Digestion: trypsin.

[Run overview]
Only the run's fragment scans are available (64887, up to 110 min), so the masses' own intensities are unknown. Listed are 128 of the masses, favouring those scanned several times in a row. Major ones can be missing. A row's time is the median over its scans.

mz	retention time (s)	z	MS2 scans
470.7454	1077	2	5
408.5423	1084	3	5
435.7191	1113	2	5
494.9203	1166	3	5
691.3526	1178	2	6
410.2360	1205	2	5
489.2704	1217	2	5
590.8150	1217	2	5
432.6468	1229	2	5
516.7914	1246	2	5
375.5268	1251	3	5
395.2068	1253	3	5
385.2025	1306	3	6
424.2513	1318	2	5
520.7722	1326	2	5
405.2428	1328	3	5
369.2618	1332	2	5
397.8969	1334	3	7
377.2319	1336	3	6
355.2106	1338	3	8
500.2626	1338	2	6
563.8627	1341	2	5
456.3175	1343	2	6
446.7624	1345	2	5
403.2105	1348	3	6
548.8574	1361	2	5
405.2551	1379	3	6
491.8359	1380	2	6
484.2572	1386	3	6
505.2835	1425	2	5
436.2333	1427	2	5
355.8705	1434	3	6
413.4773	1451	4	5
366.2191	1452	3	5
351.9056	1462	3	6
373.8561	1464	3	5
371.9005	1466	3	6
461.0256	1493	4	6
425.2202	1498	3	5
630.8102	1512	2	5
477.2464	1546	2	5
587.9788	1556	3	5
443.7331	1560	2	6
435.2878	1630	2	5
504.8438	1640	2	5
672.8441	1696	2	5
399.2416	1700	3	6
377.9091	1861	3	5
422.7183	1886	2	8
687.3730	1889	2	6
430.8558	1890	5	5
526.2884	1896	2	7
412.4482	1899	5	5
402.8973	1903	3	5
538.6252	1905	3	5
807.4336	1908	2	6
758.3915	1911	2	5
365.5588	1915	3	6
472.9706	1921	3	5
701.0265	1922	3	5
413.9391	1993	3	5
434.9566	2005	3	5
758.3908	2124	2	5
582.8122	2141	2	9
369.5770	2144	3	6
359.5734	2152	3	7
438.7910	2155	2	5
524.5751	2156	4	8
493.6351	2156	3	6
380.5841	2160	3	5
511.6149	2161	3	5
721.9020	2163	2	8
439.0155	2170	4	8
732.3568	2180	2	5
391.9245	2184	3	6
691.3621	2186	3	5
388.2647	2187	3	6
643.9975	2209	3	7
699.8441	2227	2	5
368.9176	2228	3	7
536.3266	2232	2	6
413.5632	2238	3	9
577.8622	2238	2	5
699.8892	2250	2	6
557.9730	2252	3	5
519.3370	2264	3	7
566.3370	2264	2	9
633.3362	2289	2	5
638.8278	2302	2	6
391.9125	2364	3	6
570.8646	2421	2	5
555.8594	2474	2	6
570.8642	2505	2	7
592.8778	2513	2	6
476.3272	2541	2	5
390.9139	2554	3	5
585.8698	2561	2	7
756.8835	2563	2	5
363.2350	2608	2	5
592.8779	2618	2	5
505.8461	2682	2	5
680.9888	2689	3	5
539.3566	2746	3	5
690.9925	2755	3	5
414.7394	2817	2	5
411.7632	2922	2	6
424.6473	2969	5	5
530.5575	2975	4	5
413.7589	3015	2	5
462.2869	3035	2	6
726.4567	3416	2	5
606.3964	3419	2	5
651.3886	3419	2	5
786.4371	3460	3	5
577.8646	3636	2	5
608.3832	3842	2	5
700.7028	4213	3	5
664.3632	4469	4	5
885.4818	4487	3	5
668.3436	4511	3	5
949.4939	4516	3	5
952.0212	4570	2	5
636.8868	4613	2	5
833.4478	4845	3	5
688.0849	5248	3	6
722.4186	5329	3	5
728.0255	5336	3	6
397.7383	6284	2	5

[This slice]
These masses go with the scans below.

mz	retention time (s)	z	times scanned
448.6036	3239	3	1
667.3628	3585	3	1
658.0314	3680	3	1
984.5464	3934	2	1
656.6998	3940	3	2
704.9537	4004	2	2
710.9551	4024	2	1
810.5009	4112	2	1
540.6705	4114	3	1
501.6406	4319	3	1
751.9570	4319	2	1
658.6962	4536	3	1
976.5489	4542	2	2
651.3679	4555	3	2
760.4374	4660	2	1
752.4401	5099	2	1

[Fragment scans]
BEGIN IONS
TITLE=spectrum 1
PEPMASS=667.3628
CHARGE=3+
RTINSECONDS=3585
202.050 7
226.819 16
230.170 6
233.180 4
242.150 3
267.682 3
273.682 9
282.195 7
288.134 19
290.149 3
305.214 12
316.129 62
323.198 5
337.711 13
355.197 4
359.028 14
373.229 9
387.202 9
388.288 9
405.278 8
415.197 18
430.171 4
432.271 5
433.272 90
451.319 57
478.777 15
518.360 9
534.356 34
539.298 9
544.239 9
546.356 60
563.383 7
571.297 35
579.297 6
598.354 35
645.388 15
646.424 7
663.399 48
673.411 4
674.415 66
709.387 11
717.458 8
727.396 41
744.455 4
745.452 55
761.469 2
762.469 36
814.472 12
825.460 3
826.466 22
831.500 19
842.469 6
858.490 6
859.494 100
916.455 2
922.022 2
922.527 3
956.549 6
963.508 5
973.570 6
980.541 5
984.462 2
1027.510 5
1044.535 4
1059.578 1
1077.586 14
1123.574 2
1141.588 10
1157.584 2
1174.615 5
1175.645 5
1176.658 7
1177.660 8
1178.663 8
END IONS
Ion assignments: [(242.150, "int LQ"), (288.134, "int PW(diox)-CO"), (305.214, "intact tag"), (316.129, "int PW(diox)"), (355.197, "y3-H2O++"), (405.278, "a1+"), (415.197, "int PW(diox)V"), (430.171, "int NPW(diox)"), (433.272, "b1+"), (451.319, "y1+"), (518.360, "a2+"), (534.356, "y2-CH4SO+"), (539.298, "y6-CH4SO++"), (544.239, "int PW(diox)VE"), (546.356, "b2+"), (571.297, "y6++"), (598.354, "y2+"), (646.424, "a3+"), (663.399, "y3-CH4SO+"), (674.415, "b3+"), (709.387, "y3-H2O+"), (717.458, "a4+"), (727.396, "y3+"), (745.452, "b4+"), (762.469, "y4-CH4SO+"), (826.466, "y4+"), (831.500, "a5+"), (842.469, "b5-NH3+"), (859.494, "b5+"), (956.549, "b6+"), (980.541, "y5-CH4SO+"), (1027.510, "y5-NH3+"), (1044.535, "y5+"), (1077.586, "y6-CH4SO+"), (1123.574, "y6-H2O+"), (1141.588, "y6+"), (1157.584, "b7-NH3+"), (1174.615, "b7+")]
Suggested sequence: (tmtpro)-QLQANPW(diox)VEM(ox)K(tmtpro)
Reliability: 90%

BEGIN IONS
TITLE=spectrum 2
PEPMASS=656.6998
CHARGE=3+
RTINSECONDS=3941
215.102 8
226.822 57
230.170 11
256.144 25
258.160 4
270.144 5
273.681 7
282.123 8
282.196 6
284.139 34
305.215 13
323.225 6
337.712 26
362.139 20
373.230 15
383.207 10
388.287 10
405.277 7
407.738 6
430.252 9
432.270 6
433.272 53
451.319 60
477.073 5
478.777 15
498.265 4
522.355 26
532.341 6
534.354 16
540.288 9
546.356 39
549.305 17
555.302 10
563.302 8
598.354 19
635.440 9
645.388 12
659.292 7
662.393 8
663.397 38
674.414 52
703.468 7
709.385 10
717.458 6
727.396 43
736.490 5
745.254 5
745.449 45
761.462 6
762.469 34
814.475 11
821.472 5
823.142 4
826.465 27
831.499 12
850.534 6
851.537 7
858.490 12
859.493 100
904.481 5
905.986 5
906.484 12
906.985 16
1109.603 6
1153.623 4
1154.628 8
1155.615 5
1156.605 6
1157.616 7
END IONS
Against scan 1, the neutral mass is about 31.99 Da lighter. Shared peaks include that scan's b2+, b3+, b4+, b5+, y1+, y2+, y3+ and y4+. Shifted by that mass, divided by the ion's charge: scan 1's y6+ to 1109.603, y6++ to 555.302.
Ion assignments: [(256.144, "int PW-CO"), (284.139, "int PW"), (305.215, "intact tag"), (383.207, "int PWV"), (405.277, "a1+"), (433.272, "b1+"), (451.319, "y1+"), (498.265, "y5-NH3++"), (534.354, "y2-CH4SO+"), (546.356, "b2+"), (555.302, "y6++"), (598.354, "y2+"), (663.397, "y3-CH4SO+"), (674.414, "b3+"), (709.385, "y3-H2O+"), (717.458, "a4+"), (727.396, "y3+"), (745.449, "b4+"), (762.469, "y4-CH4SO+"), (826.465, "y4+"), (831.499, "a5+"), (859.493, "b5+"), (1109.603, "y6+")]
Suggested sequence: (tmtpro)-QLQANPWVEM(ox)K(tmtpro)
Reliability: 99%

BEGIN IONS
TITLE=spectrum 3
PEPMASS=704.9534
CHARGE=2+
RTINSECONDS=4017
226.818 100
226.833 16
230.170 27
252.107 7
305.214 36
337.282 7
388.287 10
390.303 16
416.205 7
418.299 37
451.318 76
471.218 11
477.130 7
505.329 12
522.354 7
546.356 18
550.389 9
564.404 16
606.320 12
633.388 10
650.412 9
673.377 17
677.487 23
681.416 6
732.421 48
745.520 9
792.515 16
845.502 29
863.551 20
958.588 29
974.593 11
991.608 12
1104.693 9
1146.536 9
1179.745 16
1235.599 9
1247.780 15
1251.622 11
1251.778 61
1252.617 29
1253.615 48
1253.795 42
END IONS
Ion assignments: [(305.214, "intact tag"), (390.303, "a1+"), (418.299, "b1+"), (451.318, "y1+"), (546.356, "b2+"), (564.404, "y2+"), (677.487, "y3+"), (732.421, "b4+"), (792.515, "y4+"), (845.502, "b5+"), (863.551, "y5+"), (958.588, "b6+"), (991.608, "y6+")]
Suggested sequence: (tmtpro)-LQADIIK(tmtpro)
Reliability: 99%

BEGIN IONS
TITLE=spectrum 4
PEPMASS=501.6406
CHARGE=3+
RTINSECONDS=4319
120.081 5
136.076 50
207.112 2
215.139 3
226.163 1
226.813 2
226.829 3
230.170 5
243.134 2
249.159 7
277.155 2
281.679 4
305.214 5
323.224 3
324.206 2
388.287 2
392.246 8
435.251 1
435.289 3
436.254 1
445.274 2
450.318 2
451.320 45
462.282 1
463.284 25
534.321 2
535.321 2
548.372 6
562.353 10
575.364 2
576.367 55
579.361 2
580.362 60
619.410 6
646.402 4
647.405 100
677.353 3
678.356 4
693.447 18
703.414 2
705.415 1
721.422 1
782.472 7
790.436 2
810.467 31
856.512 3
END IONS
Ion assignments: [(136.076, "imm Y"), (215.139, "int LE-CO"), (226.163, "y1++"), (243.134, "int LE"), (249.159, "int YL-CO"), (277.155, "int YL"), (281.679, "y2-H2O++"), (305.214, "intact tag"), (392.246, "b1+"), (435.289, "a2+"), (445.274, "b2-H2O+"), (451.320, "y1+"), (463.284, "b2+"), (548.372, "a3+"), (562.353, "y2-H2O+"), (576.367, "b3+"), (580.362, "y2+"), (619.410, "a4+"), (647.405, "b4+"), (693.447, "y3+"), (782.472, "a5+"), (810.467, "b5+"), (856.512, "y4+")]
Suggested sequence: (tmtpro)-SALAYLEK(tmtpro)
Reliability: 99%

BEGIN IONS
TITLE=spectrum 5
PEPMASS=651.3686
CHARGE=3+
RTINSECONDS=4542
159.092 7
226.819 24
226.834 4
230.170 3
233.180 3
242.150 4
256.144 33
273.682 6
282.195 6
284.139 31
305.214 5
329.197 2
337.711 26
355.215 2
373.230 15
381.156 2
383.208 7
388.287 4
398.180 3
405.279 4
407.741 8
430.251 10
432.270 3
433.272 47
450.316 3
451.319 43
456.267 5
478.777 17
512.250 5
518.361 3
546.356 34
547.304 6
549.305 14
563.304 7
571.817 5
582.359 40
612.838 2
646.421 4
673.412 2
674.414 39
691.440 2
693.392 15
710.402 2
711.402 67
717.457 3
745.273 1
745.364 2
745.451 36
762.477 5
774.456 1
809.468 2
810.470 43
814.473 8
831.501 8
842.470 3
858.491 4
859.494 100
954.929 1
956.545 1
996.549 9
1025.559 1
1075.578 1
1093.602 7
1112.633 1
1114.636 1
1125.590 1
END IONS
Relative to scan 2, the neutral mass is about 15.99 Da lighter. Shared peaks include scan 2's b1+, b2+, b3+, b4+, b5+ and y1+. Moved by the same mass, divided by the ion's charge: scan 2's y2+ to 582.359, y3+ to 711.402, y4+ to 810.470, y6+ to 1093.602, y6++ to 547.304.
Ion assignments: [(159.092, "imm W"), (242.150, "int LQ"), (256.144, "int PW-CO"), (284.139, "int PW"), (305.214, "intact tag"), (383.208, "int PWV"), (398.180, "int NPW"), (405.279, "a1+"), (433.272, "b1+"), (451.319, "y1+"), (512.250, "int PWVE"), (518.361, "a2+"), (546.356, "b2+"), (547.304, "y6++"), (582.359, "y2+"), (646.421, "a3+"), (674.414, "b3+"), (693.392, "y3-H2O+"), (711.402, "y3+"), (717.457, "a4+"), (745.451, "b4+"), (810.470, "y4+"), (831.501, "a5+"), (842.470, "b5-NH3+"), (859.494, "b5+"), (956.545, "b6+"), (996.549, "y5+"), (1093.602, "y6+"), (1125.590, "b7-NH3+")]
Suggested sequence: (tmtpro)-QLQANPWVEMK(tmtpro)
Reliability: 99%

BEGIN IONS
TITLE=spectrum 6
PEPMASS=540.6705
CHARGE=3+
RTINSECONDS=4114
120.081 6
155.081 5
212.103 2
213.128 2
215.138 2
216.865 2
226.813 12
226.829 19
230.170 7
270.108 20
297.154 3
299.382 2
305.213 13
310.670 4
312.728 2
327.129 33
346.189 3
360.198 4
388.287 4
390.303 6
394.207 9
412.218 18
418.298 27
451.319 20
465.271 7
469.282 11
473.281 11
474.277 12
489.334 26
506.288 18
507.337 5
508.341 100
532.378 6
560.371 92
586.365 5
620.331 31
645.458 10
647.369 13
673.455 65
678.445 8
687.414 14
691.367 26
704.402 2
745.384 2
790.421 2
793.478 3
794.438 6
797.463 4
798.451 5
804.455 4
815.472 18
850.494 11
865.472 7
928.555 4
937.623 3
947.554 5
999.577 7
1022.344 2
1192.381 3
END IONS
Ion assignments: [(155.081, "int PG"), (270.108, "int PGD"), (305.213, "intact tag"), (327.129, "int PGDG"), (390.303, "a1+"), (418.298, "b1+"), (451.319, "y1+"), (465.271, "y7-H2O++"), (474.277, "y7++"), (489.334, "b2+"), (508.341, "y2+"), (532.378, "a3+"), (560.371, "b3+"), (645.458, "a4+"), (673.455, "b4+"), (678.445, "y4+"), (793.478, "y5+"), (850.494, "y6+"), (947.554, "y7+"), (999.577, "b8+")]
Suggested sequence: (tmtpro)-IAAIPGDGIGK(tmtpro)
Reliability: 99%
Likely co-fragmented peptide: (tmtpro)-SNNALQTIINAR (3+), giving y3+ 360.198, y4+ 473.281, b2+ 506.288, y5+ 586.365, b3+ 620.331, y6+ 687.414, b4+ 691.367, b5+ 804.455, y7+ 815.472, y8+ 928.555

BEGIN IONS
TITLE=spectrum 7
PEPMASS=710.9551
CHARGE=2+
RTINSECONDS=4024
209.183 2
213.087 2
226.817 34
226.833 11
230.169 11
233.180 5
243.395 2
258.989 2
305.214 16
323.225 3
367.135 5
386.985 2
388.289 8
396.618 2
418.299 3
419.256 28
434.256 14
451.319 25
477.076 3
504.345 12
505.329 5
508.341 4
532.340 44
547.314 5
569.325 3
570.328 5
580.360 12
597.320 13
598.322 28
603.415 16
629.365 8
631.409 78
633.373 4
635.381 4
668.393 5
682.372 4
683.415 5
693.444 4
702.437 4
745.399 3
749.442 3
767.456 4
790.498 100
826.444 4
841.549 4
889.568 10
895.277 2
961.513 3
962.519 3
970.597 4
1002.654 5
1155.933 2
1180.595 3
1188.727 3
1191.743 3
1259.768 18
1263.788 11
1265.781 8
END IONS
Ion assignments: [(305.214, "intact tag"), (419.256, "b1+"), (451.319, "y1+"), (504.345, "a2+"), (532.340, "b2+"), (580.360, "y2+"), (603.415, "a3+"), (631.409, "b3+"), (693.444, "y3+"), (702.437, "precursor-NH3++"), (790.498, "y4+"), (841.549, "b5+"), (889.568, "y5+"), (1002.654, "y6+")]
Suggested sequence: (tmtpro)-NLVPLEK(tmtpro)
Reliability: 99%

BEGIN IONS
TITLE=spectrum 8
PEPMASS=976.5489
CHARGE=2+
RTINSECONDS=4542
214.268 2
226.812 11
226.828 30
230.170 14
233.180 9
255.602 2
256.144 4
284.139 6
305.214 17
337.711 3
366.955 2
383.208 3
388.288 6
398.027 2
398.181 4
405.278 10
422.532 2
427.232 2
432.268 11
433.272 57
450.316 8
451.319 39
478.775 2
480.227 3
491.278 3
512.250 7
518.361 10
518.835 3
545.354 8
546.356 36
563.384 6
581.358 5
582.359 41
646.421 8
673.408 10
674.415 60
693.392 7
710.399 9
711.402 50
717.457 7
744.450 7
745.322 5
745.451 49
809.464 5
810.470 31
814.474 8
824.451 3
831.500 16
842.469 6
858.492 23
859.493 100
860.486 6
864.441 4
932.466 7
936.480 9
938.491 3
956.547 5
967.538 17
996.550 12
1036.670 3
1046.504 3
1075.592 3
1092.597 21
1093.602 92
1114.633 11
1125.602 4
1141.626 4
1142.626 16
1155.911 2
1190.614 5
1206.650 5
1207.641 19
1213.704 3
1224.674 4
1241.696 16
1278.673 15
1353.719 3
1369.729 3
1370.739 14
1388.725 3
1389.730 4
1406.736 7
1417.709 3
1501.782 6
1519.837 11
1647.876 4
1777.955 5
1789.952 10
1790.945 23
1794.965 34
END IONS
Same neutral mass as scan 5, in a different charge state and at about the same time. The peaks in common include that scan's b5+, b6+, y1+, y2+, y3+, y4+, y5+ and y6+.
Ion assignments: [(256.144, "int PW-CO"), (284.139, "int PW"), (305.214, "intact tag"), (383.208, "int PWV"), (398.181, "int NPW"), (405.278, "a1+"), (427.232, "int LQAN"), (433.272, "b1+"), (451.319, "y1+"), (512.250, "int PWVE"), (518.361, "a2+"), (546.356, "b2+"), (582.359, "y2+"), (646.421, "a3+"), (674.415, "b3+"), (693.392, "y3-H2O+"), (711.402, "y3+"), (717.457, "a4+"), (745.451, "b4+"), (810.470, "y4+"), (831.500, "a5+"), (842.469, "b5-NH3+"), (859.493, "b5+"), (956.547, "b6+"), (967.538, "precursor-H2O++"), (996.550, "y5+"), (1075.592, "y6-H2O+"), (1093.602, "y6+"), (1114.633, "a7+"), (1125.602, "b7-NH3+"), (1142.626, "b7+"), (1190.614, "y7-NH3+"), (1207.641, "y7+"), (1213.704, "a8+"), (1224.674, "b8-NH3+"), (1241.696, "b8+"), (1278.673, "y8+"), (1353.719, "b9-NH3+"), (1370.739, "b9+"), (1388.725, "y9-H2O+"), (1389.730, "y9-H2O+ isotope"), (1406.736, "y9+"), (1501.782, "b10+"), (1519.837, "y10+")]
Suggested sequence: (tmtpro)-QLQANPWVEMK(tmtpro)
Reliability: 99%

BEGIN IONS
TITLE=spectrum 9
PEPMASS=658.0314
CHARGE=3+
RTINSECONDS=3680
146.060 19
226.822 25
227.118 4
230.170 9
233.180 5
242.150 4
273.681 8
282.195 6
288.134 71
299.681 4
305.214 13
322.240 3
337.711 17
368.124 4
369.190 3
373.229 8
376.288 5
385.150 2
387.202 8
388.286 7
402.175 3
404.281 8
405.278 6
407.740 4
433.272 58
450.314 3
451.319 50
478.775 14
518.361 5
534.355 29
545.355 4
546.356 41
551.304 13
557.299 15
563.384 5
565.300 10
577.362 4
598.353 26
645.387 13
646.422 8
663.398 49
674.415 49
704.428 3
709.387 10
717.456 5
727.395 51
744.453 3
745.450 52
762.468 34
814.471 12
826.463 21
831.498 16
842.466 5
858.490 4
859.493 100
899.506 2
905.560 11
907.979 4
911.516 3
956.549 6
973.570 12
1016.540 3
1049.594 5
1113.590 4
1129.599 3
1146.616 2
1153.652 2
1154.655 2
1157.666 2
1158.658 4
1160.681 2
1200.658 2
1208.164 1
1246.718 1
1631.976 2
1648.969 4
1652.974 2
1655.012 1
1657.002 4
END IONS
Against scan 2, the neutral mass is about 3.99 Da heavier. Shared peaks include that scan's b2+, b3+, b4+, b5+, y1+, y2+, y3+ and y4+. Shifted by that mass, divided by the ion's charge: scan 2's y6+ to 1113.590, y6++ to 557.299.
Ion assignments: [(242.150, "int LQ"), (288.134, "int PW(kyn)"), (299.681, "y2++"), (305.214, "intact tag"), (387.202, "int PW(kyn)V"), (402.175, "int NPW(kyn)"), (405.278, "a1+"), (433.272, "b1+"), (451.319, "y1+"), (518.361, "a2+"), (534.355, "y2-CH4SO+"), (546.356, "b2+"), (557.299, "y6++"), (598.353, "y2+"), (646.422, "a3+"), (663.398, "y3-CH4SO+"), (674.415, "b3+"), (709.387, "y3-H2O+"), (717.456, "a4+"), (727.395, "y3+"), (745.450, "b4+"), (762.468, "y4-CH4SO+"), (826.463, "y4+"), (831.498, "a5+"), (842.466, "b5-NH3+"), (859.493, "b5+"), (956.549, "b6+"), (1016.540, "y5+"), (1049.594, "y6-CH4SO+"), (1113.590, "y6+"), (1129.599, "b7-NH3+"), (1146.616, "b7+")]
Suggested sequence: (tmtpro)-QLQANPW(kyn)VEM(ox)K(tmtpro)
Reliability: 90%

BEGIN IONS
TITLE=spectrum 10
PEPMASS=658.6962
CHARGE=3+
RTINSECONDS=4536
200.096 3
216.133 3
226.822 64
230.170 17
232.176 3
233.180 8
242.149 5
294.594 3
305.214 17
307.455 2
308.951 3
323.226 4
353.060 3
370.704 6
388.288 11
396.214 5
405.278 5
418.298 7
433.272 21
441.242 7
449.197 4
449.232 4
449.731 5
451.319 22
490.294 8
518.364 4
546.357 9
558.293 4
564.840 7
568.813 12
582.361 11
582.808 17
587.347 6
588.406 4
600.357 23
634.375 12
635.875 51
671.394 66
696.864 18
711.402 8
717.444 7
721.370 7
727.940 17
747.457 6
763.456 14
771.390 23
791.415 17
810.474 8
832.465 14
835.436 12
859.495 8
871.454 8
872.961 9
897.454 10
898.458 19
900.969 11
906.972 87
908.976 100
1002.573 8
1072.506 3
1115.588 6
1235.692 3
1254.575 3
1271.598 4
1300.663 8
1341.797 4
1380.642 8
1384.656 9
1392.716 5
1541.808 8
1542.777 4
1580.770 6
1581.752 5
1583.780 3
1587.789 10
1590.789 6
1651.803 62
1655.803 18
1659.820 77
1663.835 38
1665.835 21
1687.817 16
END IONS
Ion assignments: -
Suggested sequence: unassigned

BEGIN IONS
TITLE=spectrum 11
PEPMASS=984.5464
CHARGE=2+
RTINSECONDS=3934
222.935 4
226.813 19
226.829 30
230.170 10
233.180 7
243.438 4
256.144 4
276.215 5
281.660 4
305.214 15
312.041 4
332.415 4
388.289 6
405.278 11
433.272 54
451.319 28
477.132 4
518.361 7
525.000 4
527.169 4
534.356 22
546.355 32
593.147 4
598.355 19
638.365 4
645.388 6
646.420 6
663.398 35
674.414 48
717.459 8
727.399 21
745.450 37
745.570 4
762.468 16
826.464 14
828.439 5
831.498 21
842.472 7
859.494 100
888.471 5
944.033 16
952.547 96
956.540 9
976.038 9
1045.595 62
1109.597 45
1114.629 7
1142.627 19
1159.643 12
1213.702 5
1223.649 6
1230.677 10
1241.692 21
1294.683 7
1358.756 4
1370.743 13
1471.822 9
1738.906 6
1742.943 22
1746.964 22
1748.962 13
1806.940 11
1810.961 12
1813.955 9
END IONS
The same neutral mass as scan 2, at another charge and at about the same time. The peaks in common include that scan's b3+, b4+, b5+, y1+, y2+, y3+, y4+ and y6+.
Ion assignments: [(305.214, "intact tag"), (405.278, "a1+"), (433.272, "b1+"), (451.319, "y1+"), (518.361, "a2+"), (534.356, "y2-CH4SO+"), (546.355, "b2+"), (598.355, "y2+"), (646.420, "a3+"), (663.398, "y3-CH4SO+"), (674.414, "b3+"), (717.459, "a4+"), (727.399, "y3+"), (745.450, "b4+"), (762.468, "y4-CH4SO+"), (826.464, "y4+"), (831.498, "a5+"), (842.472, "b5-NH3+"), (859.494, "b5+"), (952.547, "precursor-CH4SO++"), (956.540, "b6+"), (976.038, "precursor-NH3++"), (1045.595, "y6-CH4SO+"), (1109.597, "y6+"), (1114.629, "a7+"), (1142.627, "b7+"), (1159.643, "y7-CH4SO+"), (1213.702, "a8+"), (1223.649, "y7+"), (1230.677, "y8-CH4SO+"), (1241.692, "b8+"), (1294.683, "y8+"), (1370.743, "b9+"), (1471.822, "y10-CH4SO+")]
Suggested sequence: (tmtpro)-QLQANPWVEM(ox)K(tmtpro)
Reliability: 99%

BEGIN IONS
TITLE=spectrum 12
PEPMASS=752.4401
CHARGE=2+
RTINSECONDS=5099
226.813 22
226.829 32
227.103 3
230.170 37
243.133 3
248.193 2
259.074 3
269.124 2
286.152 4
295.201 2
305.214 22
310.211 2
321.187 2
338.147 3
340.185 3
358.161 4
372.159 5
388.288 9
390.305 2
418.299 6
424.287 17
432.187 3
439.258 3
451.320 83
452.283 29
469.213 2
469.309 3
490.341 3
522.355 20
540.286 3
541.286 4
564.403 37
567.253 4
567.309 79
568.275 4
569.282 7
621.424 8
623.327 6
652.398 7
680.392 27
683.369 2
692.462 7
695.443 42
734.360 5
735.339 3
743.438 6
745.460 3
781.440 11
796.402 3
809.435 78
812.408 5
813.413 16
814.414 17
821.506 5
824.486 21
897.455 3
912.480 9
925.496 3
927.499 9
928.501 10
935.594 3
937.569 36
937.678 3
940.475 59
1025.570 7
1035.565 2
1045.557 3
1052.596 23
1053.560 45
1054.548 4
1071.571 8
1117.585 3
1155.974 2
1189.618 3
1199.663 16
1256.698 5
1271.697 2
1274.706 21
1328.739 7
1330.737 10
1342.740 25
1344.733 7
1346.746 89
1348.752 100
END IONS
Ion assignments: [(243.133, "int LE"), (305.214, "intact tag"), (358.161, "int DLE"), (424.287, "a1+"), (451.320, "y1+"), (452.283, "b1+"), (564.403, "y2+"), (567.309, "b2+"), (652.398, "a3+"), (680.392, "b3+"), (695.443, "y3+"), (743.438, "precursor-H2O++"), (781.440, "a4+"), (809.435, "b4+"), (824.486, "y4+"), (912.480, "a5+"), (937.569, "y5+"), (940.475, "b5+"), (1025.570, "a6+"), (1052.596, "y6+"), (1053.560, "b6+")]
Suggested sequence: (tmtpro)-FDLEMLK(tmtpro)
Reliability: 99%

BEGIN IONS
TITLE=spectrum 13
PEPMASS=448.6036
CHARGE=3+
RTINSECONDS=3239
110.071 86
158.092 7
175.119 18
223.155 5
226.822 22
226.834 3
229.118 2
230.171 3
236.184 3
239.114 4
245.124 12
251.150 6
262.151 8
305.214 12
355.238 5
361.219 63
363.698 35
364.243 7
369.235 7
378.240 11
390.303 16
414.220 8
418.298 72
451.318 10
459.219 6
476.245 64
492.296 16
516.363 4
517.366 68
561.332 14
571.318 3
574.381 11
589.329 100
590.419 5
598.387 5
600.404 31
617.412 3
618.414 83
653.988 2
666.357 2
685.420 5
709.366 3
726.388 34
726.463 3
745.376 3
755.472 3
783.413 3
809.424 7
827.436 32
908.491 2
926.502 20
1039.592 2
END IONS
Ion assignments: [(110.071, "imm H"), (158.092, "y1-NH3+"), (175.119, "y1+"), (223.155, "int HL-CO"), (229.118, "int LD"), (239.114, "int TH"), (245.124, "y2-NH3+"), (251.150, "int HL"), (262.151, "y2+"), (305.214, "intact tag"), (361.219, "y3+"), (363.698, "y6++"), (369.235, "b4-H2O++"), (378.240, "b4++"), (390.303, "a1+"), (414.220, "y7++"), (418.298, "b1+"), (459.219, "y4-NH3+"), (476.245, "y4+"), (492.296, "b6++"), (517.366, "b2+"), (571.318, "y5-H2O+"), (589.329, "y5+"), (590.419, "a3+"), (600.404, "b3-H2O+"), (618.414, "b3+"), (709.366, "y6-NH3+"), (726.388, "y6+"), (755.472, "b4+"), (809.424, "y7-H2O+"), (827.436, "y7+"), (908.491, "y8-H2O+"), (926.502, "y8+")]
Suggested sequence: (tmtpro)-LVTHLDVSR
Reliability: 99%

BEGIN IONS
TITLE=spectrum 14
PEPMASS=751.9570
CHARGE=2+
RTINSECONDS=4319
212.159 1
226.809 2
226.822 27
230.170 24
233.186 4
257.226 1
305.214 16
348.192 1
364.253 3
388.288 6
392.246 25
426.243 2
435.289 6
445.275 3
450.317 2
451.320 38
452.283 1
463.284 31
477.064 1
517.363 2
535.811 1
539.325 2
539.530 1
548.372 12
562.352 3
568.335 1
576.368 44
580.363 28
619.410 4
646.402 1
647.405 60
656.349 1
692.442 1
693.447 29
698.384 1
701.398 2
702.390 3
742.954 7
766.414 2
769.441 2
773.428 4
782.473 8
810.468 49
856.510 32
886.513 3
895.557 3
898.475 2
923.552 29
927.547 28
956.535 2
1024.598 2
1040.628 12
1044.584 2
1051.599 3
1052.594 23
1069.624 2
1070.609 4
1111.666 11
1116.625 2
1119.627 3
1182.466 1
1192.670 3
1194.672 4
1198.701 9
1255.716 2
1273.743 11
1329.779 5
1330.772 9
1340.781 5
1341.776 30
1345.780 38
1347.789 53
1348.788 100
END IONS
Same neutral mass as scan 4, in a different charge state and at about the same time. The peaks in common include that scan's b2+, b3+, b4+, b5+, y1+, y2+, y3+ and y4+.
Ion assignments: [(305.214, "intact tag"), (348.192, "int LAY"), (364.253, "a1+"), (392.246, "b1+"), (435.289, "a2+"), (445.275, "b2-H2O+"), (451.320, "y1+"), (463.284, "b2+"), (548.372, "a3+"), (562.352, "y2-H2O+"), (576.368, "b3+"), (580.363, "y2+"), (619.410, "a4+"), (647.405, "b4+"), (693.447, "y3+"), (742.954, "precursor-H2O++"), (782.473, "a5+"), (810.468, "b5+"), (856.510, "y4+"), (895.557, "a6+"), (923.552, "b6+"), (927.547, "y5+"), (1024.598, "a7+"), (1040.628, "y6+"), (1052.594, "b7+"), (1111.666, "y7+")]
Suggested sequence: (tmtpro)-SALAYLEK(tmtpro)
Reliability: 99%

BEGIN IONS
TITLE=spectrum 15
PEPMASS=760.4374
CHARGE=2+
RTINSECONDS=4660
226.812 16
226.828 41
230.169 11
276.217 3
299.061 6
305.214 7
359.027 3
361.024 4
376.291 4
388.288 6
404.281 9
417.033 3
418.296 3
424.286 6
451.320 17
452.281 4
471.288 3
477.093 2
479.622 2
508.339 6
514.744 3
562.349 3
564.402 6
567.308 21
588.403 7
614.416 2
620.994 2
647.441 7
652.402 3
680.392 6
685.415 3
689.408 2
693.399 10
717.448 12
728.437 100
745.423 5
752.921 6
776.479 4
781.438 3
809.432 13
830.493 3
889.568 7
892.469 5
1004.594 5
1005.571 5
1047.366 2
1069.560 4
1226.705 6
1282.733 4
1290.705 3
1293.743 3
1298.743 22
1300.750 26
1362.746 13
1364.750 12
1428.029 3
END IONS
Against scan 12, the neutral mass is about 15.99 Da heavier. Shared peaks include scan 12's b1+, b2+, b3+, b4+, y1+ and y2+. Shifted by that mass: that scan's b6+ to 1069.560.
Ion assignments: [(305.214, "intact tag"), (424.286, "a1+"), (451.320, "y1+"), (452.281, "b1+"), (564.402, "y2+"), (567.308, "b2+"), (647.441, "y3-CH4SO+"), (652.402, "a3+"), (680.392, "b3+"), (728.437, "precursor-CH4SO++"), (776.479, "y4-CH4SO+"), (781.438, "a4+"), (809.432, "b4+"), (889.568, "y5-CH4SO+"), (892.469, "b5-CH4SO+"), (1004.594, "y6-CH4SO+"), (1069.560, "b6+")]
Suggested sequence: (tmtpro)-FDLEM(ox)LK(tmtpro)
Reliability: 99%

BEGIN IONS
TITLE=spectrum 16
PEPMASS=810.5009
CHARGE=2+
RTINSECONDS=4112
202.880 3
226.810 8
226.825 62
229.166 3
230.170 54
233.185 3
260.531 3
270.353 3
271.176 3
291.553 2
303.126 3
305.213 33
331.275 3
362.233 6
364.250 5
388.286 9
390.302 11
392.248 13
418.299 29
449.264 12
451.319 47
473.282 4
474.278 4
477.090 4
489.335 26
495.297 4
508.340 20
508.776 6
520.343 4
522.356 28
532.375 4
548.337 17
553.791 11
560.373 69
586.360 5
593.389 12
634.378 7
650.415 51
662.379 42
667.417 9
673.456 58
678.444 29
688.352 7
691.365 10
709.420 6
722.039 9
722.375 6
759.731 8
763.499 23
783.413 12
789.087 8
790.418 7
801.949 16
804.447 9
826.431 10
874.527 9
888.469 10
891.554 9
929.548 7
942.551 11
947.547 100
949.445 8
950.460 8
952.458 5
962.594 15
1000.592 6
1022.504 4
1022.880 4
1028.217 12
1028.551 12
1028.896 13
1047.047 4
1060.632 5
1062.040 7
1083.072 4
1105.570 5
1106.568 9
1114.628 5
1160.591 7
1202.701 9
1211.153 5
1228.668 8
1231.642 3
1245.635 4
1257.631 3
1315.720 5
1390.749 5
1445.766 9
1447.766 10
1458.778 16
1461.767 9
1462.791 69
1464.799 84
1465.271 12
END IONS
The same neutral mass as scan 6, at another charge and at about the same time. The peaks in common include that scan's b2+, b3+, b4+, y1+, y2+, y4+, y7+ and y7++.
Ion assignments: [(305.213, "intact tag"), (390.302, "a1+"), (418.299, "b1+"), (451.319, "y1+"), (474.278, "y7++"), (489.335, "b2+"), (508.340, "y2+"), (532.375, "a3+"), (560.373, "b3+"), (673.456, "b4+"), (678.444, "y4+"), (942.551, "b7+"), (947.547, "y7+"), (1060.632, "y8+"), (1202.701, "y10+")]
Suggested sequence: (tmtpro)-IAAIPGDGIGK(tmtpro)
Reliability: 99%

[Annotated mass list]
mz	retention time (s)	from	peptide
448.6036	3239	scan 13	(tmtpro)-LVTHLDVSR
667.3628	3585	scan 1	(tmtpro)-QLQANPW(diox)VEM(ox)K(tmtpro)
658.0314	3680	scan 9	(tmtpro)-QLQANPW(kyn)VEM(ox)K(tmtpro)
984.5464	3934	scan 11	(tmtpro)-QLQANPWVEM(ox)K(tmtpro)
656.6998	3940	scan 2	(tmtpro)-QLQANPWVEM(ox)K(tmtpro)
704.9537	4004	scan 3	(tmtpro)-LQADIIK(tmtpro)
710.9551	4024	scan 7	(tmtpro)-NLVPLEK(tmtpro)
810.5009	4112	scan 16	(tmtpro)-IAAIPGDGIGK(tmtpro)
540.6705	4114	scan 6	(tmtpro)-IAAIPGDGIGK(tmtpro)
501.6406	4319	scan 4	(tmtpro)-SALAYLEK(tmtpro)
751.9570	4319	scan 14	(tmtpro)-SALAYLEK(tmtpro)
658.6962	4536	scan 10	no label
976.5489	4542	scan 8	(tmtpro)-QLQANPWVEMK(tmtpro)
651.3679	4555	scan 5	(tmtpro)-QLQANPWVEMK(tmtpro)
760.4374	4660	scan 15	(tmtpro)-FDLEM(ox)LK(tmtpro)
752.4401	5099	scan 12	(tmtpro)-FDLEMLK(tmtpro)